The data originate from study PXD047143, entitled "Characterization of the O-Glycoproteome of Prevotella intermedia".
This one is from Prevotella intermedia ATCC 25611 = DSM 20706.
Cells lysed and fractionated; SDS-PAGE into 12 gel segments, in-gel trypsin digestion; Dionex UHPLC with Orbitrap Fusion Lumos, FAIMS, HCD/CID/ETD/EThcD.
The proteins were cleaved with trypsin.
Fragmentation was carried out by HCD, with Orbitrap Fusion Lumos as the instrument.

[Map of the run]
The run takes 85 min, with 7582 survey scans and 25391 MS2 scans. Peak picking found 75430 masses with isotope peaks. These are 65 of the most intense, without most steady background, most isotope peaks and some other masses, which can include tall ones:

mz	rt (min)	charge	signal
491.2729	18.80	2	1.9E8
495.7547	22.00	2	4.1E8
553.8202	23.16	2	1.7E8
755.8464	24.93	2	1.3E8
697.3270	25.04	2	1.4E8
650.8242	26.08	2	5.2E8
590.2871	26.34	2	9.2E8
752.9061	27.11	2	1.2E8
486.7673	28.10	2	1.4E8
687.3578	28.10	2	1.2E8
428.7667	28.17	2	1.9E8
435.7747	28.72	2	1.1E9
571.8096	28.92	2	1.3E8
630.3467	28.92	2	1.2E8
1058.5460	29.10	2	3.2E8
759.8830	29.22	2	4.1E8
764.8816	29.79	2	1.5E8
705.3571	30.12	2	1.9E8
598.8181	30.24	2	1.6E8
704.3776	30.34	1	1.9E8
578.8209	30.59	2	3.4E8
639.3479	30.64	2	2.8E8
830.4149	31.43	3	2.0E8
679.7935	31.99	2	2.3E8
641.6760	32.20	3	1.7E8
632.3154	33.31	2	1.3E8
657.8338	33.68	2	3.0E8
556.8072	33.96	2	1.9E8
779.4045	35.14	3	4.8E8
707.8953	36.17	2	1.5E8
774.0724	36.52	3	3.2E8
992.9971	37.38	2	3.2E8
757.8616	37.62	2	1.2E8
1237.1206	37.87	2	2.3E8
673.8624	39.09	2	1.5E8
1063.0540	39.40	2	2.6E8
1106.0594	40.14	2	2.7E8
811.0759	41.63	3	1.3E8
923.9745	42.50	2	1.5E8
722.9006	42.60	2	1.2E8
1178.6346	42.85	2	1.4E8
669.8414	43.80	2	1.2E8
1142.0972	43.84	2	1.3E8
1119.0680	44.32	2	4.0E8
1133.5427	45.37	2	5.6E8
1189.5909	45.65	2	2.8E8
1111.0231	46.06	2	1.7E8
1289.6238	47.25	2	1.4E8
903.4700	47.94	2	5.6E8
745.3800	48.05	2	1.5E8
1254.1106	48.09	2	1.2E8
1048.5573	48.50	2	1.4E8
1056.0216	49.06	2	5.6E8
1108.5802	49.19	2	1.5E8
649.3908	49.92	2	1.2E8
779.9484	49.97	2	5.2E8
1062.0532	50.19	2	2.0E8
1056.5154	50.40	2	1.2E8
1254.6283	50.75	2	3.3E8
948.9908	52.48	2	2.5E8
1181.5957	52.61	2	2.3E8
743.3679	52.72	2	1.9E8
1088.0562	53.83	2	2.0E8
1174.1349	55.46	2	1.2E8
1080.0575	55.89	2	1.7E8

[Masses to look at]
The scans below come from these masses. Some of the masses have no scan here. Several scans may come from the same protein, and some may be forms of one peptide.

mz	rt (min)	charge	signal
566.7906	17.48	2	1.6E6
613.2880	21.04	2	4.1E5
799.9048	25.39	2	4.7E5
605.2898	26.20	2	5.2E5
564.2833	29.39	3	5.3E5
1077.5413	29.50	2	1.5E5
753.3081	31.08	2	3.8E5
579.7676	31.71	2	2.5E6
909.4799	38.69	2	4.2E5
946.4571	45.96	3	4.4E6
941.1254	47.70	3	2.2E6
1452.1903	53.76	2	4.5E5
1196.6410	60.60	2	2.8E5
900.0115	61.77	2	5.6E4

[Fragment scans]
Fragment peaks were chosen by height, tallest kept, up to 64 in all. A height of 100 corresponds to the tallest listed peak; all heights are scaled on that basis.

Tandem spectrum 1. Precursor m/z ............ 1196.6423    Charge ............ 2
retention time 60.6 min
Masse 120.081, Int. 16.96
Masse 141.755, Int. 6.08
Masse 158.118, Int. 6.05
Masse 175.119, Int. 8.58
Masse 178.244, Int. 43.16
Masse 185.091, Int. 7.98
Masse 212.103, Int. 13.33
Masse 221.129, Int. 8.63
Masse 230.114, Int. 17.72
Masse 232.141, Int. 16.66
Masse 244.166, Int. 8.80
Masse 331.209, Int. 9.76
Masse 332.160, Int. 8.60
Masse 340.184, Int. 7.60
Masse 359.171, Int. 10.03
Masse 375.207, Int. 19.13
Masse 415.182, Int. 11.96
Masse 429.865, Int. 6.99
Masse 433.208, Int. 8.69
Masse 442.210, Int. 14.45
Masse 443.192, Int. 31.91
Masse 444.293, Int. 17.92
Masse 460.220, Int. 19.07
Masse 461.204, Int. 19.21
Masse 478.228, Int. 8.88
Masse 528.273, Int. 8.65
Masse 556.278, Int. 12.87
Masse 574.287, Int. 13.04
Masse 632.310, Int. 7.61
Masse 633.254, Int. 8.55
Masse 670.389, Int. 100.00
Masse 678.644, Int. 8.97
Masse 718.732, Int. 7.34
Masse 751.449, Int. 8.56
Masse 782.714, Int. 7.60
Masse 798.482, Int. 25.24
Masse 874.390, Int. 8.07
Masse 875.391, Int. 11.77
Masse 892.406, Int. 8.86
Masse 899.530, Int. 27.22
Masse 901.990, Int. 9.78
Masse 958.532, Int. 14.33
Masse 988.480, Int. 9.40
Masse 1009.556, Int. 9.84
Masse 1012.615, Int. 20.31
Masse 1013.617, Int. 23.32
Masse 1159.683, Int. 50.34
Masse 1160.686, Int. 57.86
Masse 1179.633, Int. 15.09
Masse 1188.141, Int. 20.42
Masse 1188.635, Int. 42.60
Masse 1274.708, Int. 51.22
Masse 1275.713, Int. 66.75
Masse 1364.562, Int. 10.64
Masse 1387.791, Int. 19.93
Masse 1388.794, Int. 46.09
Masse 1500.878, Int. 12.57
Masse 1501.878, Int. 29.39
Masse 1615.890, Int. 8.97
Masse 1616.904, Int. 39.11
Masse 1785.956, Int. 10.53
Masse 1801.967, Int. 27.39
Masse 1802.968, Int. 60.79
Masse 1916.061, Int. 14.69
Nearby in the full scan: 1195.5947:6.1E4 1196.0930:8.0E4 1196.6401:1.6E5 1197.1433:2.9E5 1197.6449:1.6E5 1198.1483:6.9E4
Potential peptides: no reliable match

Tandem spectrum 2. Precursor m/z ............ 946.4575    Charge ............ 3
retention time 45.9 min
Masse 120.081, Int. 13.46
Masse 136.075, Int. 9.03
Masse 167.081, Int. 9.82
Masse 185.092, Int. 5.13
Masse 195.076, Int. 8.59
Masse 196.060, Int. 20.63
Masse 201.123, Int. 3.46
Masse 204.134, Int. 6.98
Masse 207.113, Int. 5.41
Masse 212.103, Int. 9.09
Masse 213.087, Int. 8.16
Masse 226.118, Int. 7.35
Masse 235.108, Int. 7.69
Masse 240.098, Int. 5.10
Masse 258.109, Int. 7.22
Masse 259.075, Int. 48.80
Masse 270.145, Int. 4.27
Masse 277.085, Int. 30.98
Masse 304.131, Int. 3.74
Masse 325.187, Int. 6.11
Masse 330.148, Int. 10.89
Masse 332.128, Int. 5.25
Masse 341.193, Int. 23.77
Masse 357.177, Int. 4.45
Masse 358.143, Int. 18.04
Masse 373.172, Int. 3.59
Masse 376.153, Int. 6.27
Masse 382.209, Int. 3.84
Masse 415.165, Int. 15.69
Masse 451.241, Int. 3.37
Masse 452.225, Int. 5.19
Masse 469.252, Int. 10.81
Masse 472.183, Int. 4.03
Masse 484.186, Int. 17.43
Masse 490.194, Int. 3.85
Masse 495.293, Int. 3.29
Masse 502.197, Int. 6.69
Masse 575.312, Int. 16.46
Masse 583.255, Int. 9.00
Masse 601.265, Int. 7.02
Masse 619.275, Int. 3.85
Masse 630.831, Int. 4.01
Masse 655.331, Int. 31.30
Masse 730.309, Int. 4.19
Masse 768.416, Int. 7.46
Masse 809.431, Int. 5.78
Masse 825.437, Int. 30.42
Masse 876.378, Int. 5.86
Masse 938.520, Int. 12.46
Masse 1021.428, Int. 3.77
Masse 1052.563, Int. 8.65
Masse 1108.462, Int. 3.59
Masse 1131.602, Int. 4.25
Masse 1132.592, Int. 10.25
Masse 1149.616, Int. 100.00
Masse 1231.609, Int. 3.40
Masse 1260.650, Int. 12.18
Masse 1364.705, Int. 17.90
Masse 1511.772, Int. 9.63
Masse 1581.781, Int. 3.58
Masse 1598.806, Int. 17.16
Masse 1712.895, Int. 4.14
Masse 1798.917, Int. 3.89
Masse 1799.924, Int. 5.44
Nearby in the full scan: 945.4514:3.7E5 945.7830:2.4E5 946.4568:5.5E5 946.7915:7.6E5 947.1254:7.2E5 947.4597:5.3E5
Potential peptides: {"EM(ox)VGSVEQYSLSFSQPNLGIWQHGK": "very strong"}
Peak labels: 120.08 [immonium F] | 136.08 [immonium Y] | 201.12 [internal SL] | 204.13 [y2+] | 207.11 [internal SF-CO] | 212.10 [internal PN] | 213.09 [b2-CH4SO+] | 226.12 [internal QP] | 235.11 [internal SF] | 240.10 [internal EQ-H2O] | 258.11 [internal EQ] | 259.08 [b2-H2O+] | 277.09 [b2+] | 304.13 [internal M(ox)VG] | 325.19 [internal PNL] | 341.19 [y3+] | 357.18 [internal VEQ] | 358.14 [b3-H2O+] | 373.17 [internal GSVE] | 376.15 [b3+] | 382.21 [internal PNLG] | 415.17 [b4-H2O+] | 451.24 [y4-H2O+] | 452.23 [y4-NH3+] | 469.25 [y4+] | 495.29 [internal PNLGI] | 502.20 [b5-H2O+] | 575.31 [y10++] | 601.27 [b6-H2O+] | 619.28 [b6+] | 630.83 [y11-NH3++] | 655.33 [y5+] | 730.31 [b7-H2O+] | 768.42 [y6+] | 825.44 [y7+] | 876.38 [b8+] | 938.52 [y8+] | 1021.43 [b9-H2O+] | 1052.56 [y9+] | 1108.46 [b10-H2O+] | 1132.59 [y10-NH3+] | 1149.62 [y10+] | 1231.61 [y22++] | 1260.65 [y11-NH3+] | 1364.71 [y12+] | 1511.77 [y13+] | 1581.78 [y14-NH3+] | 1598.81 [y14+] | 1798.92 [y16+] | 1799.92 [y16+ M+1]

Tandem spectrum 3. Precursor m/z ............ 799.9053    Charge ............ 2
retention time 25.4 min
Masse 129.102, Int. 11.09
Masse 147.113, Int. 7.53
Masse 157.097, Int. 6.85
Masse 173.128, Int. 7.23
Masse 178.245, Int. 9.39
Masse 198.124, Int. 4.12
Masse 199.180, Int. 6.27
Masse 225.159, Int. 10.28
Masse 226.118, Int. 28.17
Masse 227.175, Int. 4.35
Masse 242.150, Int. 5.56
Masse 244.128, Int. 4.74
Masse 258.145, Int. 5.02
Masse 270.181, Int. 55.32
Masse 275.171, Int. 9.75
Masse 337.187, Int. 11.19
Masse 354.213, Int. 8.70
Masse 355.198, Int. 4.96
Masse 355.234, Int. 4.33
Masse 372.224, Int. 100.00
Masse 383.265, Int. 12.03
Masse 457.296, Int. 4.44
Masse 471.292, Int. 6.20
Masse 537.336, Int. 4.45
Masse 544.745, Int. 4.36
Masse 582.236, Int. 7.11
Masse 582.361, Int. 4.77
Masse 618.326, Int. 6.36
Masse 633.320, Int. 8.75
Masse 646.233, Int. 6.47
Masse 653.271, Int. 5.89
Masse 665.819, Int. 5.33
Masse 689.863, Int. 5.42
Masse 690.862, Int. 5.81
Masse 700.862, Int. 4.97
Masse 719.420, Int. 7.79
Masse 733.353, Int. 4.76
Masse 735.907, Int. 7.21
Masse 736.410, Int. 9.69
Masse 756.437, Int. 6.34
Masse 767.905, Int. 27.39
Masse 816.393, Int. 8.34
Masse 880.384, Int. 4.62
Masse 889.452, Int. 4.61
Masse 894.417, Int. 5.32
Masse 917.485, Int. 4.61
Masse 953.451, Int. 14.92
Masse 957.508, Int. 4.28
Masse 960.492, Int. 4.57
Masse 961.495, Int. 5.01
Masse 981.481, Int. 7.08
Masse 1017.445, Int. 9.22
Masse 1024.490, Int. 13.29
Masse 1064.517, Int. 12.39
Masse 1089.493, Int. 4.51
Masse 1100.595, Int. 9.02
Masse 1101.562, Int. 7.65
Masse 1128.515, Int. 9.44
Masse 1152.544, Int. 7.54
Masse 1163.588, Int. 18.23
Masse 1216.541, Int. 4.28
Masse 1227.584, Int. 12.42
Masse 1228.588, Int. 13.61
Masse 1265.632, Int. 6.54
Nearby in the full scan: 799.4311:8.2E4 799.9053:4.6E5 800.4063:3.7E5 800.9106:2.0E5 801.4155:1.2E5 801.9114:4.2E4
Potential peptides: {"GVILQAHM(ox)DM(ox)VPQK": "very strong"}
Peak labels: 129.10 [a2+] | 147.11 [y1+] | 157.10 [b2+] | 198.12 [internal PQ-CO] | 199.18 [internal IL-CO] | 226.12 [internal PQ] | 227.18 [internal IL] | 242.15 [internal LQ] | 258.15 [y2-NH3+] | 270.18 [b3+] | 275.17 [y2+] | 354.21 [y3-H2O+] | 355.20 [y3-NH3+] | 355.23 [internal ILQ] | 372.22 [y3+] | 383.27 [b4+] | 471.29 [y4+] | 544.75 [y9++] | 582.36 [b6+] | 618.33 [y5+] | 719.42 [b7+] | 733.35 [y6+] | 767.91 [p-CH4SO++] | 816.39 [y7-CH4SO+] | 880.38 [y7+] | 917.49 [b9-CH4SO+] | 953.45 [y8-CH4SO+] | 981.48 [b9+] | 1017.45 [y8+] | 1024.49 [y9-CH4SO+] | 1064.52 [b10-CH4SO+] | 1128.52 [b10+] | 1152.54 [y10-CH4SO+] | 1163.59 [b11-CH4SO+] | 1216.54 [y10+] | 1227.58 [b11+] | 1228.59 [b11+ M+1] | 1265.63 [y11-CH4SO+]

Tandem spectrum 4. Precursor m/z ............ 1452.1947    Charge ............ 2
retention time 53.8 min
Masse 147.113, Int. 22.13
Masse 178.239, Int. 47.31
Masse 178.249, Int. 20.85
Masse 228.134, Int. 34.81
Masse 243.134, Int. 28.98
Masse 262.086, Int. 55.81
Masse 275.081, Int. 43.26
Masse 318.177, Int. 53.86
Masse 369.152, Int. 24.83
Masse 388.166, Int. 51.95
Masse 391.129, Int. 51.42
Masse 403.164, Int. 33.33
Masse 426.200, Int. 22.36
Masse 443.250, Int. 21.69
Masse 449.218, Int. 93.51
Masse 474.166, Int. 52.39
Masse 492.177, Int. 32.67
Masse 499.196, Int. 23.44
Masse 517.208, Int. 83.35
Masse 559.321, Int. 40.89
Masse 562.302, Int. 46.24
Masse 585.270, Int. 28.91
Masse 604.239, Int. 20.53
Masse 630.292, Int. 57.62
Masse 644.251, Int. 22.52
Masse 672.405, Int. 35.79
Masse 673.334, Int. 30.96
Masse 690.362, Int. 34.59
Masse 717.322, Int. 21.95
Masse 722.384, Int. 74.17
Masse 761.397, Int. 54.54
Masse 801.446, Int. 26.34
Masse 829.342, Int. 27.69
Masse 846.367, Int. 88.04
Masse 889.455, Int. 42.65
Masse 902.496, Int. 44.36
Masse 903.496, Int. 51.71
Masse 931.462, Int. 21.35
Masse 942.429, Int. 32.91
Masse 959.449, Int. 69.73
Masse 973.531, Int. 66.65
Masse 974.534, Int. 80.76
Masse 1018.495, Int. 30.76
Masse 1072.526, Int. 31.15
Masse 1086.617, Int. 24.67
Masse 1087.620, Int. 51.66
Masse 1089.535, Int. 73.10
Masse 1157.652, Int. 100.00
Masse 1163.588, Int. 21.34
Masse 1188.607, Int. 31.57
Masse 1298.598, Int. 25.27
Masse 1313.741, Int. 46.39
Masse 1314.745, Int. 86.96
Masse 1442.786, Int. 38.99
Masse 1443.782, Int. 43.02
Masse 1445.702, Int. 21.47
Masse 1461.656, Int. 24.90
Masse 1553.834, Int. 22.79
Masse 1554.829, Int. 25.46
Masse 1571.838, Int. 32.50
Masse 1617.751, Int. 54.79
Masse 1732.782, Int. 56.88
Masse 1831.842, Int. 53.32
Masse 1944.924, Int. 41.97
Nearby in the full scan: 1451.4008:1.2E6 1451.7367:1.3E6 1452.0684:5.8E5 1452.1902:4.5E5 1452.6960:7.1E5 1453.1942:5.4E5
Potential peptides: no peptide assigned

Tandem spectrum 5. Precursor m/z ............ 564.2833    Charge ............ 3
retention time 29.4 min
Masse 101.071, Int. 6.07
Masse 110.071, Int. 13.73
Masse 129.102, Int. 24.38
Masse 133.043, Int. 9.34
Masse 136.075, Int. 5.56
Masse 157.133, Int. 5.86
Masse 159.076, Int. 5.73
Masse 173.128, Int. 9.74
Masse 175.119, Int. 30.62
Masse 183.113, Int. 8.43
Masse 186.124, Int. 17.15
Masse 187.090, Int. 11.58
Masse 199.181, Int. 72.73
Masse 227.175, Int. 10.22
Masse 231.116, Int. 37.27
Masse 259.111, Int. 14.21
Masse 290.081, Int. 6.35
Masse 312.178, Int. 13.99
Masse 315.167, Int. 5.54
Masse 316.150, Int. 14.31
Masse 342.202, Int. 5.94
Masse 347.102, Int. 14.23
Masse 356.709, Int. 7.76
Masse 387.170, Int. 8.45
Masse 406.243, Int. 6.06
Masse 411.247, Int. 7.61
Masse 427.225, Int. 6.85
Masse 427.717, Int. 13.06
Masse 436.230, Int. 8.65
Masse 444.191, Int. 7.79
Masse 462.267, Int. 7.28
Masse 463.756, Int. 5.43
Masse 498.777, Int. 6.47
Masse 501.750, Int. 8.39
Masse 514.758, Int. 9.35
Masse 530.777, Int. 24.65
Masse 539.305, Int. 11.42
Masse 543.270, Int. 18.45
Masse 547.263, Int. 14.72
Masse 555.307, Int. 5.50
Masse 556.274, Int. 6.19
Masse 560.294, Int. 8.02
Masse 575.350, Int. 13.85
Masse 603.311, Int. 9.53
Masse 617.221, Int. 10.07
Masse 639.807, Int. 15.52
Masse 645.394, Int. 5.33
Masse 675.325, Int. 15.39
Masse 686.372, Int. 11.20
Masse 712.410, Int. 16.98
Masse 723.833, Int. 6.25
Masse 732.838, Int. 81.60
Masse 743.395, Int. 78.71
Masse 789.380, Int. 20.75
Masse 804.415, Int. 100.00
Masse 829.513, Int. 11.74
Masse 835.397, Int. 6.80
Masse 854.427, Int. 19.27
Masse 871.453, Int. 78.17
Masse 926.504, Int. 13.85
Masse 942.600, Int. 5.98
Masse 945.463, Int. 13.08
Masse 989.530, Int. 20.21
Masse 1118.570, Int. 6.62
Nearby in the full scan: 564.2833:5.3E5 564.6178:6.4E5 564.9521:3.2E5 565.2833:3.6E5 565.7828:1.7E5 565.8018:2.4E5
Potential peptides: {"LIDAC(cam)EGKPFTFHR": "very strong"}
Peak labels: 110.07 [immonium H] | 133.04 [immonium C(cam)] | 175.12 [y1+] | 186.12 [internal GK] | 199.18 [a2+] | 227.18 [b2+] | 290.08 [internal C(cam)E] | 312.18 [y2+] | 315.17 [internal EGK] | 342.20 [b3+] | 347.10 [internal DAC(cam)] | 543.27 [y4-NH3+] | 560.29 [y4+] | 639.81 [y10++] | 675.33 [y11++] | 723.83 [y12-H2O++] | 732.84 [y12++] | 789.38 [y13++] | 804.42 [y6+] | 989.53 [y8+] | 1118.57 [y9+]

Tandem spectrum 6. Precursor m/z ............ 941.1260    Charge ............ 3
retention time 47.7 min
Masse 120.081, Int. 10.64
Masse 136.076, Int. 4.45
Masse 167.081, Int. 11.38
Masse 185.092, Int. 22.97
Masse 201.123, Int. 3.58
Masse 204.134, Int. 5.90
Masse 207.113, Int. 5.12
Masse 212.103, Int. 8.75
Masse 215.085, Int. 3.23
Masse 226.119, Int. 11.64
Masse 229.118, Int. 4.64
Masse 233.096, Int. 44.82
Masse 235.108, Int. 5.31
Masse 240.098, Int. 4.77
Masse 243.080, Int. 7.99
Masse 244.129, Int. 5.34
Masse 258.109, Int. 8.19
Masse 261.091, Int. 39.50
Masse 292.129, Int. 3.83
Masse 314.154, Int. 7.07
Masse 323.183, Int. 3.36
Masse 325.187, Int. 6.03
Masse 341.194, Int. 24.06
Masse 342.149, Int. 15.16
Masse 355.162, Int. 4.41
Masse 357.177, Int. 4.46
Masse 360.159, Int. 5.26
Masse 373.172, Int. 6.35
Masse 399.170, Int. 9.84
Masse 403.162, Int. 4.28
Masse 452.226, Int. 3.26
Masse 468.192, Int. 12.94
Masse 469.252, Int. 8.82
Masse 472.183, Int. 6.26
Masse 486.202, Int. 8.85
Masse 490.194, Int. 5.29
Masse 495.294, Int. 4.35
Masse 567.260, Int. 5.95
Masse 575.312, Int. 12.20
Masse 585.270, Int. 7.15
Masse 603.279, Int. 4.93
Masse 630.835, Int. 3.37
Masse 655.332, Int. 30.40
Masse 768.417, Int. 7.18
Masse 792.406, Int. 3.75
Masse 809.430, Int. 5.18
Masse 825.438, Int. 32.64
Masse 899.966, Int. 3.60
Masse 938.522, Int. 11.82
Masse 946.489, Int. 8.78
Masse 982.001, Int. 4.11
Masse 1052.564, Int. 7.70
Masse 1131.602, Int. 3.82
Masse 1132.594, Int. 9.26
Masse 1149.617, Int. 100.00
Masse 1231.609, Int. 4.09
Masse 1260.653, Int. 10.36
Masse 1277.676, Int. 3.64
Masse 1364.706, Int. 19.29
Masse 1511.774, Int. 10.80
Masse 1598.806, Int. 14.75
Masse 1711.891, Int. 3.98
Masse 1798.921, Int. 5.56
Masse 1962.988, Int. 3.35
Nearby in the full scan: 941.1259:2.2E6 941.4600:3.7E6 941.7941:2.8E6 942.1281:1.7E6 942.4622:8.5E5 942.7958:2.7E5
Compared with scan 2, this peptide measures about 15.99 Da lighter. Recurring here: that scan's y9+, y10+, y10++, y12+, y13+, y14+, y16+ and y22++. Moved by the same mass: that scan's b2+ to 261.09, b3+ to 360.16, b6+ to 603.28.
Potential peptides: {"EMVGSVEQYSLSFSQPNLGIWQHGK": "very strong"}
Peak labels: 120.08 [immonium F] | 136.08 [immonium Y] | 201.12 [internal SL] | 204.13 [y2+] | 207.11 [internal SF-CO] | 212.10 [internal PN] | 226.12 [internal QP] | 229.12 [internal VE] | 233.10 [a2+] | 235.11 [internal SF] | 240.10 [internal EQ-H2O] | 243.08 [b2-H2O+] | 244.13 [internal VGS] | 258.11 [internal EQ] | 261.09 [b2+] | 292.13 [internal QY] | 323.18 [y3-H2O+] | 325.19 [internal PNL] | 341.19 [y3+] | 342.15 [b3-H2O+] | 357.18 [internal VEQ] | 360.16 [b3+] | 373.17 [internal GSVE] | 399.17 [b4-H2O+] | 452.23 [y4-NH3+] | 469.25 [y4+] | 486.20 [b5-H2O+] | 495.29 [internal PNLGI] | 575.31 [y10++] | 585.27 [b6-H2O+] | 603.28 [b6+] | 630.84 [y11-NH3++] | 655.33 [y5+] | 768.42 [y6+] | 825.44 [y7+] | 899.97 [y16++] | 938.52 [y8+] | 1052.56 [y9+] | 1132.59 [y10-NH3+] | 1149.62 [y10+] | 1231.61 [y22++] | 1260.65 [y11-NH3+] | 1277.68 [y11+] | 1364.71 [y12+] | 1511.77 [y13+] | 1598.81 [y14+] | 1711.89 [y15+] | 1798.92 [y16+]

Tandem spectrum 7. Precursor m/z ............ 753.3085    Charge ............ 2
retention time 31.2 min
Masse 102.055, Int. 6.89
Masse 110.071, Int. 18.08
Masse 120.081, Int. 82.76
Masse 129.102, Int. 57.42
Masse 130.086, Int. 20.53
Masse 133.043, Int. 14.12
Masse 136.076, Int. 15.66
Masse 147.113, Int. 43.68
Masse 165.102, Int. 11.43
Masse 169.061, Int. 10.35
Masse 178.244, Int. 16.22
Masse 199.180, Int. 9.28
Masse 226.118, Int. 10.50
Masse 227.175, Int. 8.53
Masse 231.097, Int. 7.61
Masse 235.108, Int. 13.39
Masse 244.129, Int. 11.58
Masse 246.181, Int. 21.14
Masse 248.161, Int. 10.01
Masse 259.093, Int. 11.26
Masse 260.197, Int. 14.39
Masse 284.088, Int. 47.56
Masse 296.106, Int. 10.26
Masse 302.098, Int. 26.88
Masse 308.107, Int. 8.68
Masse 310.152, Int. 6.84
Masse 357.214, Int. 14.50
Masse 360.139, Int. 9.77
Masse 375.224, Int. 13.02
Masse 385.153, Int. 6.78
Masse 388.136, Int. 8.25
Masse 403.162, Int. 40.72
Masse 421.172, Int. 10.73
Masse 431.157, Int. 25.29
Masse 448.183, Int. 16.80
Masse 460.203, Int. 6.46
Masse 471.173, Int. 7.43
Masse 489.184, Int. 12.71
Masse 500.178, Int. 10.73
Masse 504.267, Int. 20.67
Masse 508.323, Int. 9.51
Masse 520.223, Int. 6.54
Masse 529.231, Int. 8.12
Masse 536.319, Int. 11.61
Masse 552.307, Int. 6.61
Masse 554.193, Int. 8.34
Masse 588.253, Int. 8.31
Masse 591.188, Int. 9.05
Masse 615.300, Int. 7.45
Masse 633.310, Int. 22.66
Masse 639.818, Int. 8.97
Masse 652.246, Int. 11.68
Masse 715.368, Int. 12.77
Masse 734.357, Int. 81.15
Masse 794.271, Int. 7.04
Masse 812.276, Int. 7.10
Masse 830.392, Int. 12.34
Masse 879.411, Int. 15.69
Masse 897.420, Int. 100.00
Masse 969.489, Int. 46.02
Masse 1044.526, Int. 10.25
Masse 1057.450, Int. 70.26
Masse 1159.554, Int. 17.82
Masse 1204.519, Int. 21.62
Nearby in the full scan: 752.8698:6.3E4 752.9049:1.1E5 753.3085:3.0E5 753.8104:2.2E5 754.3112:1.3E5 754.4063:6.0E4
Potential peptides: {"EGDFC(cam)YTEEEVK": "very strong"}
Peak labels: 102.06 [a1+] | 120.08 [immonium F] | 129.10 [y1-H2O+] | 130.09 [y1-NH3+] | 133.04 [immonium C(cam)] | 136.08 [immonium Y] | 147.11 [y1+] | 169.06 [b2-H2O+] | 231.10 [internal TE] | 246.18 [y2+] | 259.09 [internal EE] | 284.09 [b3-H2O+] | 302.10 [b3+] | 308.11 [internal FC(cam)] | 357.21 [y3-H2O+] | 360.14 [internal TEE] | 375.22 [y3+] | 388.14 [internal EEE] | 431.16 [b4-H2O+] | 471.17 [internal FC(cam)Y] | 489.18 [internal TEEE] | 504.27 [y4+] | 520.22 [y8-H2O++] | 529.23 [y8++] | 554.19 [internal C(cam)YTE] | 591.19 [b5-H2O+] | 615.30 [y5-H2O+] | 633.31 [y5+] | 734.36 [y6+] | 879.41 [y7-H2O+] | 897.42 [y7+] | 1057.45 [y8+] | 1204.52 [y9+]

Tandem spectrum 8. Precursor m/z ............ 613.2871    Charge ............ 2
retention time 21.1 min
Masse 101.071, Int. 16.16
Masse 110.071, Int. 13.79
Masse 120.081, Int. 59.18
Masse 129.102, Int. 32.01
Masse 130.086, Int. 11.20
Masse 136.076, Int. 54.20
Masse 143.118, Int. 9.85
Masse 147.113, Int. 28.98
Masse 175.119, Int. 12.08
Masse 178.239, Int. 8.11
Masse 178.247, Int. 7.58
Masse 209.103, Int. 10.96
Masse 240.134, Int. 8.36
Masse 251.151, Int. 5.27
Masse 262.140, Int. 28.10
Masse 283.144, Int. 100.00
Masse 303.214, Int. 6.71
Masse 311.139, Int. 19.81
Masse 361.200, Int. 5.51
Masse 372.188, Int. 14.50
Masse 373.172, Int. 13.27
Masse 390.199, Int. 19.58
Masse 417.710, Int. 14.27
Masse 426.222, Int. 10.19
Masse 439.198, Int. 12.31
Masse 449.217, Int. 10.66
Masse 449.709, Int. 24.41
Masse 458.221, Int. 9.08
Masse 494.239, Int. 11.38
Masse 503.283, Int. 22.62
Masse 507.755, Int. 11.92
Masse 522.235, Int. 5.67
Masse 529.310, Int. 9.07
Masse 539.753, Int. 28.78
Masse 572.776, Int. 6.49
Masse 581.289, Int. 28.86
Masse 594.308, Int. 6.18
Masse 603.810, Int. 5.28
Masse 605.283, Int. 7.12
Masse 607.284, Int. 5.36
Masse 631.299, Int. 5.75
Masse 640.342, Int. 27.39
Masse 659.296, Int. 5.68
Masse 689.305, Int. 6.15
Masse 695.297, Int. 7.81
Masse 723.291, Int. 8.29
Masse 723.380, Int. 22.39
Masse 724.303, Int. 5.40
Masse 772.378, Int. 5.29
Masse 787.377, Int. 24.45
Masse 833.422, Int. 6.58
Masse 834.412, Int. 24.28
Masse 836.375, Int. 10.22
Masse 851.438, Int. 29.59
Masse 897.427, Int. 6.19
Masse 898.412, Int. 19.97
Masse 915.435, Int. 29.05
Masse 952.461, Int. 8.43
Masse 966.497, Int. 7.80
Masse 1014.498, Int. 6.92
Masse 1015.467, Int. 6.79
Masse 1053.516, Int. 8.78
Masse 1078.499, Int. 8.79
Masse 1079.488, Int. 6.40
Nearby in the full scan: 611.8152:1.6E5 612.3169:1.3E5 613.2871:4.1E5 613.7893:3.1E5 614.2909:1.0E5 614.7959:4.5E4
Potential peptides: {"FYQM(ox)HIQDK": "very strong"}
Peak labels: 101.07 [immonium Q] | 110.07 [immonium H] | 120.08 [immonium F] | 129.10 [y1-H2O+] | 130.09 [y1-NH3+] | 136.08 [immonium Y] | 147.11 [y1+] | 251.15 [internal HI] | 262.14 [y2+] | 283.14 [a2+] | 311.14 [b2+] | 372.19 [y3-H2O+] | 373.17 [y3-NH3+] | 390.20 [y3+] | 426.22 [y7-CH4SO++] | 439.20 [b3+] | 449.22 [y7-H2O++] | 449.71 [y7-NH3++] | 458.22 [y7++] | 494.24 [internal HIQD] | 503.28 [y4+] | 507.76 [y8-CH4SO++] | 522.24 [b4-CH4SO+] | 539.75 [y8++] | 581.29 [p-CH4SO++] | 640.34 [y5+] | 659.30 [b5-CH4SO+] | 695.30 [a5+] | 723.29 [b5+] | 723.38 [y6-CH4SO+] | 772.38 [b6-CH4SO+] | 787.38 [y6+] | 836.38 [b6+] | 851.44 [y7-CH4SO+] | 897.43 [y7-H2O+] | 898.41 [y7-NH3+] | 915.44 [y7+] | 1014.50 [y8-CH4SO+] | 1015.47 [b8-CH4SO+] | 1078.50 [y8+]

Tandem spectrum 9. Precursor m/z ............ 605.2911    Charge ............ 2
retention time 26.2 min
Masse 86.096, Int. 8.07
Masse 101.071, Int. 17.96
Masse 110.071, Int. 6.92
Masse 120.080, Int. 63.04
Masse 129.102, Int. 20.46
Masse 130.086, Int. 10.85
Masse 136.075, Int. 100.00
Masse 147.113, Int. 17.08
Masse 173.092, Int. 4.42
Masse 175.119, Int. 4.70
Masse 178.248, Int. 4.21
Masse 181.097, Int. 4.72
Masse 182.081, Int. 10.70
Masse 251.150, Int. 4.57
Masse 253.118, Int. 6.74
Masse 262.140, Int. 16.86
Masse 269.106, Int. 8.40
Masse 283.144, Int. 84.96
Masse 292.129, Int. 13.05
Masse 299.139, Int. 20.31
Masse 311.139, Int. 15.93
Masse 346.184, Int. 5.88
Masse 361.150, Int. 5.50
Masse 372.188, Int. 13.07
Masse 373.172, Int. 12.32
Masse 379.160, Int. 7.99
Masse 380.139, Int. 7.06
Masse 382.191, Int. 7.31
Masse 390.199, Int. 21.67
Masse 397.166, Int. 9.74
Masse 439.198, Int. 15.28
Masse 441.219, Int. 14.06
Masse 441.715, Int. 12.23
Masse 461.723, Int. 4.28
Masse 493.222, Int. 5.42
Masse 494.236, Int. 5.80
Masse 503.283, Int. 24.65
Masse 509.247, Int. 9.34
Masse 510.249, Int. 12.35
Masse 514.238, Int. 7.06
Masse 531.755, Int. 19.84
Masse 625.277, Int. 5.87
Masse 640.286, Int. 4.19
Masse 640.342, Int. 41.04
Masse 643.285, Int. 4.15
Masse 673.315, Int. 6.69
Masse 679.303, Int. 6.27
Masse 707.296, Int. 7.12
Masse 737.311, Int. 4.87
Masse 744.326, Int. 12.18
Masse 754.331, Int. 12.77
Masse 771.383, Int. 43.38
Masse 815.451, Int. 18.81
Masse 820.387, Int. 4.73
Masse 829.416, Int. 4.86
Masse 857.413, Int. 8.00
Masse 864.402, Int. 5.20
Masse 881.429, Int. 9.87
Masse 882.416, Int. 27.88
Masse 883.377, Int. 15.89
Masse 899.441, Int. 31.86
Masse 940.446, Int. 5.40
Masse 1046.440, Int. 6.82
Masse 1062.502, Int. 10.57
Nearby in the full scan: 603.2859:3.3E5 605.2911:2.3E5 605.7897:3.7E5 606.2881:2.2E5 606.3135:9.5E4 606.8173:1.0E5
Relative to scan 8, this peptide measures about 15.99 Da lighter. Shared peaks include scan 8's b2+, b3+, y1+, y2+, y3+, y4+ and y5+. Shifted by that mass: scan 8's b5+ to 707.30, b6+ to 820.39, y6+ to 771.38, y7+ to 899.44, y8+ to 1062.50.
Potential peptides: {"FYQMHIQDK": "very strong"}
Peak labels: 86.10 [immonium L/I] | 101.07 [immonium Q] | 110.07 [immonium H] | 120.08 [immonium F] | 129.10 [y1-H2O+] | 130.09 [y1-NH3+] | 136.08 [immonium Y] | 147.11 [y1+] | 251.15 [internal HI] | 262.14 [y2+] | 269.11 [internal MH] | 283.14 [a2+] | 292.13 [internal YQ] | 311.14 [b2+] | 372.19 [y3-H2O+] | 373.17 [y3-NH3+] | 382.19 [internal MHI] | 390.20 [y3+] | 397.17 [internal QMH] | 439.20 [b3+] | 441.22 [y7-H2O++] | 441.72 [y7-NH3++] | 494.24 [internal HIQD] | 503.28 [y4+] | 510.25 [internal QMHI] | 531.76 [y8++] | 640.34 [y5+] | 679.30 [a5+] | 707.30 [b5+] | 771.38 [y6+] | 820.39 [b6+] | 881.43 [y7-H2O+] | 882.42 [y7-NH3+] | 899.44 [y7+] | 1046.44 [b8-NH3+] | 1062.50 [y8+]

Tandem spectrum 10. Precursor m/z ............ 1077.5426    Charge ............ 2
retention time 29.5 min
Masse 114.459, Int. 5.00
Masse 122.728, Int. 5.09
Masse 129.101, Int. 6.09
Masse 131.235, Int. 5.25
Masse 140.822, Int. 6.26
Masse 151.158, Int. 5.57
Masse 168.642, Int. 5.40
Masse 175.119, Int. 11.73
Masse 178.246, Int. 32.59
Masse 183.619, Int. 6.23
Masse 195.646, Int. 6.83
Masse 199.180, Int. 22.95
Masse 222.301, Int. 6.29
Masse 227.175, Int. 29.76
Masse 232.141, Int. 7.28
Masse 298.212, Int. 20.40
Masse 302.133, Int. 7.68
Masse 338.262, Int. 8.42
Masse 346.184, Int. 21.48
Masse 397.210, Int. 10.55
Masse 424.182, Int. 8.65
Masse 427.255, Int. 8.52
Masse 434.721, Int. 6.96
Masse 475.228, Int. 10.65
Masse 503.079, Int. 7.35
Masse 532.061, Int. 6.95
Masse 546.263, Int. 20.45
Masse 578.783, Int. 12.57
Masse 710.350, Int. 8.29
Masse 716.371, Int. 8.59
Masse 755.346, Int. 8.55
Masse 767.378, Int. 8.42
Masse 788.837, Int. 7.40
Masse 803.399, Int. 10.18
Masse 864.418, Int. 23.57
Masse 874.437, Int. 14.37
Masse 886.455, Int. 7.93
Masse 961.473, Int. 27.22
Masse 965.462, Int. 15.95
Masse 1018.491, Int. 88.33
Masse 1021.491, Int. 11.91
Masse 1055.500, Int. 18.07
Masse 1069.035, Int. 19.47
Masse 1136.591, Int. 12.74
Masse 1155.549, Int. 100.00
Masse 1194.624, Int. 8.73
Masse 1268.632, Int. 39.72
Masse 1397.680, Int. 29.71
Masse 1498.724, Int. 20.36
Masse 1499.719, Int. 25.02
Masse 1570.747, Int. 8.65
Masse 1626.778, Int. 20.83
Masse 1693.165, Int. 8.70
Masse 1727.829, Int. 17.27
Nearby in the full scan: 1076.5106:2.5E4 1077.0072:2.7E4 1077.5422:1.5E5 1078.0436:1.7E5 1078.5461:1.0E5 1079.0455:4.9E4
Potential peptides: {"ILAETGATEIHGSASGIAENGR": "very strong"}
Peak labels: 175.12 [y1+] | 199.18 [a2+] | 227.18 [b2+] | 232.14 [y2+] | 298.21 [b3+] | 302.13 [internal AET] | 346.18 [y3+] | 427.26 [b4+] | 475.23 [y4+] | 546.26 [y5+] | 716.37 [y7+] | 803.40 [y8+] | 864.42 [y18++] | 874.44 [y9+] | 886.46 [b9+] | 961.47 [y10+] | 1018.49 [y11+] | 1069.04 [p-NH3++] | 1136.59 [b11+] | 1155.55 [y12+] | 1268.63 [y13+] | 1397.68 [y14+] | 1498.72 [y15+] | 1499.72 [y15+ M+1] | 1626.78 [y17+] | 1727.83 [y18+]

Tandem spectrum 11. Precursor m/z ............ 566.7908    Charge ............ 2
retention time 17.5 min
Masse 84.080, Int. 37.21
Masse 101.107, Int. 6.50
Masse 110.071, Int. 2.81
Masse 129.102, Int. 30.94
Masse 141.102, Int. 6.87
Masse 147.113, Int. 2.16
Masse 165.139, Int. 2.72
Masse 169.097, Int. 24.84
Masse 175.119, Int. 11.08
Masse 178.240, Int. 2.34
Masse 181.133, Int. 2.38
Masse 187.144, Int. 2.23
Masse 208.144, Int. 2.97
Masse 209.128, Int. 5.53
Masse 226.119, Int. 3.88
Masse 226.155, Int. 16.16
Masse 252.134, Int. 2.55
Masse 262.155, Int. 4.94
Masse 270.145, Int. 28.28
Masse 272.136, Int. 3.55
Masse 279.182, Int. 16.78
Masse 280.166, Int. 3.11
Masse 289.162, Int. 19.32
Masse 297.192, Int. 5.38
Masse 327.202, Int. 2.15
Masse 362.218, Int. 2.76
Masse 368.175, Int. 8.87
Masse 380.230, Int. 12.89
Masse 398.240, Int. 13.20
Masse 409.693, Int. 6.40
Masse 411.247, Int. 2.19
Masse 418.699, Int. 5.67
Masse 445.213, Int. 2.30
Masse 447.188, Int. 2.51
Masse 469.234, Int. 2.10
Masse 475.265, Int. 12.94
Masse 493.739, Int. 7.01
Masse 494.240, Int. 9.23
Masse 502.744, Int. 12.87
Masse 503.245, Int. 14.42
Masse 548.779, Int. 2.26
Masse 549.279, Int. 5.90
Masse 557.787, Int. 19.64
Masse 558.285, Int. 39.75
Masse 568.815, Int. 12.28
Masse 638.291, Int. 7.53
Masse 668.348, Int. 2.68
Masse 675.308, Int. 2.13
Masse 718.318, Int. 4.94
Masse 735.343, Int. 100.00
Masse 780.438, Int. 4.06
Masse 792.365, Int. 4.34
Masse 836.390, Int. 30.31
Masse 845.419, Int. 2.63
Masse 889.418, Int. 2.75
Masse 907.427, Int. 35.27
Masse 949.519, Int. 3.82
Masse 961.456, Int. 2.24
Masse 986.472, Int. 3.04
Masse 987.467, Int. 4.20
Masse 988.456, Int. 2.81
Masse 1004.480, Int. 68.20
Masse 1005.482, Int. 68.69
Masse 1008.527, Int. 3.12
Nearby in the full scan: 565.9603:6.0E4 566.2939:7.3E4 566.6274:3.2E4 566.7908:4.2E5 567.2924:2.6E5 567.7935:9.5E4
Potential peptides: {"KPATPGYENR": "very strong"}
Peak labels: 84.08 [immonium K-NH3] | 101.11 [a1+] | 141.10 [internal PA-CO] | 169.10 [internal PA] | 175.12 [y1+] | 208.14 [b2-H2O+] | 209.13 [b2-NH3+] | 226.16 [b2+] | 252.13 [internal PAT-H2O] | 270.15 [internal PAT] | 272.14 [y2-NH3+] | 279.18 [b3-H2O+] | 280.17 [b3-NH3+] | 289.16 [y2+] | 297.19 [b3+] | 368.18 [y6++] | 380.23 [b4-H2O+] | 398.24 [b4+] | 409.69 [y7-H2O++] | 418.70 [y7++] | 445.21 [y8-H2O++] | 447.19 [internal PGYE] | 493.74 [y9-H2O++] | 502.74 [y9++] | 503.25 [y9++ M+1] | 557.79 [p-H2O++] | 638.29 [y5+] | 718.32 [y6-NH3+] | 735.34 [y6+] | 836.39 [y7+] | 889.42 [y8-H2O+] | 907.43 [y8+] | 986.47 [y9-H2O+] | 1004.48 [y9+] | 1005.48 [y9+ M+1]

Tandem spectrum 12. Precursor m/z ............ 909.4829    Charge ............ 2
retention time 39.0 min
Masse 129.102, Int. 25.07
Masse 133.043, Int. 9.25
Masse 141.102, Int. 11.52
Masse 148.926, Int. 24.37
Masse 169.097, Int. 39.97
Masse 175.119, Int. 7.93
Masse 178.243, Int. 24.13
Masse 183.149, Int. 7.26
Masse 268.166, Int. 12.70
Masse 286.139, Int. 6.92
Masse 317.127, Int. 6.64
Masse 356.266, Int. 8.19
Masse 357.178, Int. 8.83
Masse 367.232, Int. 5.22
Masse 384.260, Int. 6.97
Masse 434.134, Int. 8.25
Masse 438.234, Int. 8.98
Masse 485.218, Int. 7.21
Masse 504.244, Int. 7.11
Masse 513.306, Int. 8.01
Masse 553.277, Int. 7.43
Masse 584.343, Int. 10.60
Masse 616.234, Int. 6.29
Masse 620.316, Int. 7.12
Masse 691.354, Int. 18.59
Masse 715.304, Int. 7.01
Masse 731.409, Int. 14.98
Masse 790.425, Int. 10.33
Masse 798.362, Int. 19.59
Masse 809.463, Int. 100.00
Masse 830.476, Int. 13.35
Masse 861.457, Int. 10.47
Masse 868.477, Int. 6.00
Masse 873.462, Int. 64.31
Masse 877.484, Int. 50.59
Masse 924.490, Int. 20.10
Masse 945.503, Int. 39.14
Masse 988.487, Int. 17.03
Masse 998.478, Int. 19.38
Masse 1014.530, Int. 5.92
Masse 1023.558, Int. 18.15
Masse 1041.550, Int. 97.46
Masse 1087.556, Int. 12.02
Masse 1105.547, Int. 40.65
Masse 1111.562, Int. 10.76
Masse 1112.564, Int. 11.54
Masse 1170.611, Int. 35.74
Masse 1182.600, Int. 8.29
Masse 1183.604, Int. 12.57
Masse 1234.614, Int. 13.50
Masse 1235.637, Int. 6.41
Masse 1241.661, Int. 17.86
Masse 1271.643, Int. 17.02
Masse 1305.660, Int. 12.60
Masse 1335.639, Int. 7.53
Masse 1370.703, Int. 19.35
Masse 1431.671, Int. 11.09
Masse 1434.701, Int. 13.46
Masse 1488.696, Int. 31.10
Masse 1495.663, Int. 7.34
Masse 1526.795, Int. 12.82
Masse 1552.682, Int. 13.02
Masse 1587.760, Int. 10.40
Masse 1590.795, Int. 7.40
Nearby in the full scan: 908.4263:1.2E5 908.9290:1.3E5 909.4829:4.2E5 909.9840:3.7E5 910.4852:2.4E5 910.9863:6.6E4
Potential peptides: {"KVGVEAFVDPAGNIVM(ox)R": "weak", "KVGVEAFVDPAGNVIM(ox)R": "weak"}
Peak labels (first sequence): 175.12 [y1+] | 268.17 [b3-NH3+] | 286.14 [internal GVE] | 356.27 [a4+] | 357.18 [internal GVEA] | 367.23 [b4-NH3+] | 384.26 [b4+] | 513.31 [b5+] | 584.34 [b6+] | 731.41 [b7+] | 809.46 [y8-CH4SO+] | 830.48 [b8+] | 873.46 [y8+] | 877.48 [p-CH4SO++] | 924.49 [y9-CH4SO+] | 945.50 [b9+] | 988.49 [y9+] | 1023.56 [y10-CH4SO+] | 1087.56 [y10+] | 1170.61 [b12+] | 1234.61 [y11+] | 1241.66 [y12-CH4SO+] | 1305.66 [y12+] | 1370.70 [y13-CH4SO+] | 1434.70 [y13+] | 1526.80 [y15-CH4SO+] | 1590.80 [y15+]

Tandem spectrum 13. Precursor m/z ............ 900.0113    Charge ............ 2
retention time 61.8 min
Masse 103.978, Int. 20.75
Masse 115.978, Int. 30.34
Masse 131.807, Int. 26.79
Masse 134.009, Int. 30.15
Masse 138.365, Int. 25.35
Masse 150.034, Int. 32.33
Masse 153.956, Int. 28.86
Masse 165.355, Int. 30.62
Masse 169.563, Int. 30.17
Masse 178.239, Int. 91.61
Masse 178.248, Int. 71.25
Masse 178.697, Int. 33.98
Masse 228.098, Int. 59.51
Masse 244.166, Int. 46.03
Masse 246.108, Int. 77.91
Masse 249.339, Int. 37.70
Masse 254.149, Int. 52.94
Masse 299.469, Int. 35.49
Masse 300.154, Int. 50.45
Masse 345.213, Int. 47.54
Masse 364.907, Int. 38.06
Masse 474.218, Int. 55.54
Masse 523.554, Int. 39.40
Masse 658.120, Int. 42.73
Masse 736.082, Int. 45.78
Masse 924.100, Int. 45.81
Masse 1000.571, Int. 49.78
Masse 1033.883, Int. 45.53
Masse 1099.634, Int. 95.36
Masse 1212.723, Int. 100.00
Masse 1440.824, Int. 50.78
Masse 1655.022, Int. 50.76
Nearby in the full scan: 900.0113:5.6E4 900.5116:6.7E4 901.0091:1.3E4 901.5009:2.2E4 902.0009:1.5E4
Potential peptides: {"SSAIDILVVDSVAALTPK": "strong"}
Peak labels: 228.10 [b3-H2O+] | 244.17 [y2+] | 246.11 [b3+] | 300.15 [internal AID] | 345.21 [y3+] | 474.22 [b5+] | 1000.57 [y10+] | 1099.63 [y11+] | 1212.72 [y12+] | 1440.82 [y14+]

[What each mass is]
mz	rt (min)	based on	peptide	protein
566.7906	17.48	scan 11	KPATPGYENR	Cytosol non-specific dipeptidase (A0A2D3LJK7)
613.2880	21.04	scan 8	FYQM(ox)HIQDK	BACON domain-containing protein (A0A2D3L7R0)
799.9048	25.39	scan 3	GVILQAHM(ox)DM(ox)VPQK	Cytosol non-specific dipeptidase (A0A2D3LJK7)
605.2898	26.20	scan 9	FYQMHIQDK	BACON domain-containing protein (A0A2D3L7R0)
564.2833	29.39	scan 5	LIDAC(cam)EGKPFTFHR	cutC
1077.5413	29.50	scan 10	ILAETGATEIHGSASGIAENGR	cutC
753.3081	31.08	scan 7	EGDFC(cam)YTEEEVK	cutC
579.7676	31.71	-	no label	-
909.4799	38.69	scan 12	KVGVEAFVDPAGNIVM(ox)R (only a guess)	Cytosol non-specific dipeptidase (A0A2D3LJK7), if the peptide is right
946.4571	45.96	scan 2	EM(ox)VGSVEQYSLSFSQPNLGIWQHGK	BACON domain-containing protein (A0A2D3L7R0)
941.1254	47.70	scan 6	EMVGSVEQYSLSFSQPNLGIWQHGK	BACON domain-containing protein (A0A2D3L7R0)
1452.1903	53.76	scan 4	no label	-
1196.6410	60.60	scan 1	no label	-
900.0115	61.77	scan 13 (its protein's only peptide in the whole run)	SSAIDILVVDSVAALTPK	recA (rests on one peptide)

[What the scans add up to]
- Scans 2, 6, 8 and 9: 2 peptides of BACON domain-containing protein (CTM62_07700, A0A2D3L7R0). These scans cover residues 315-323 and 402-426 of its 514 residues.
- Scans 3 and 11: 2 peptides of Cytosol non-specific dipeptidase (CTM46_04135, A0A2D3LJK7). These scans cover residues 59-68 and 70-83 of its 484 residues. Scan 12 may belong here too.
- Scans 5, 7 and 10: 3 peptides of PF03932 family protein CutC (cutC, A0A2G8ICY6). These scans cover residues 63-74, 109-122 and 188-209 of its 225 residues.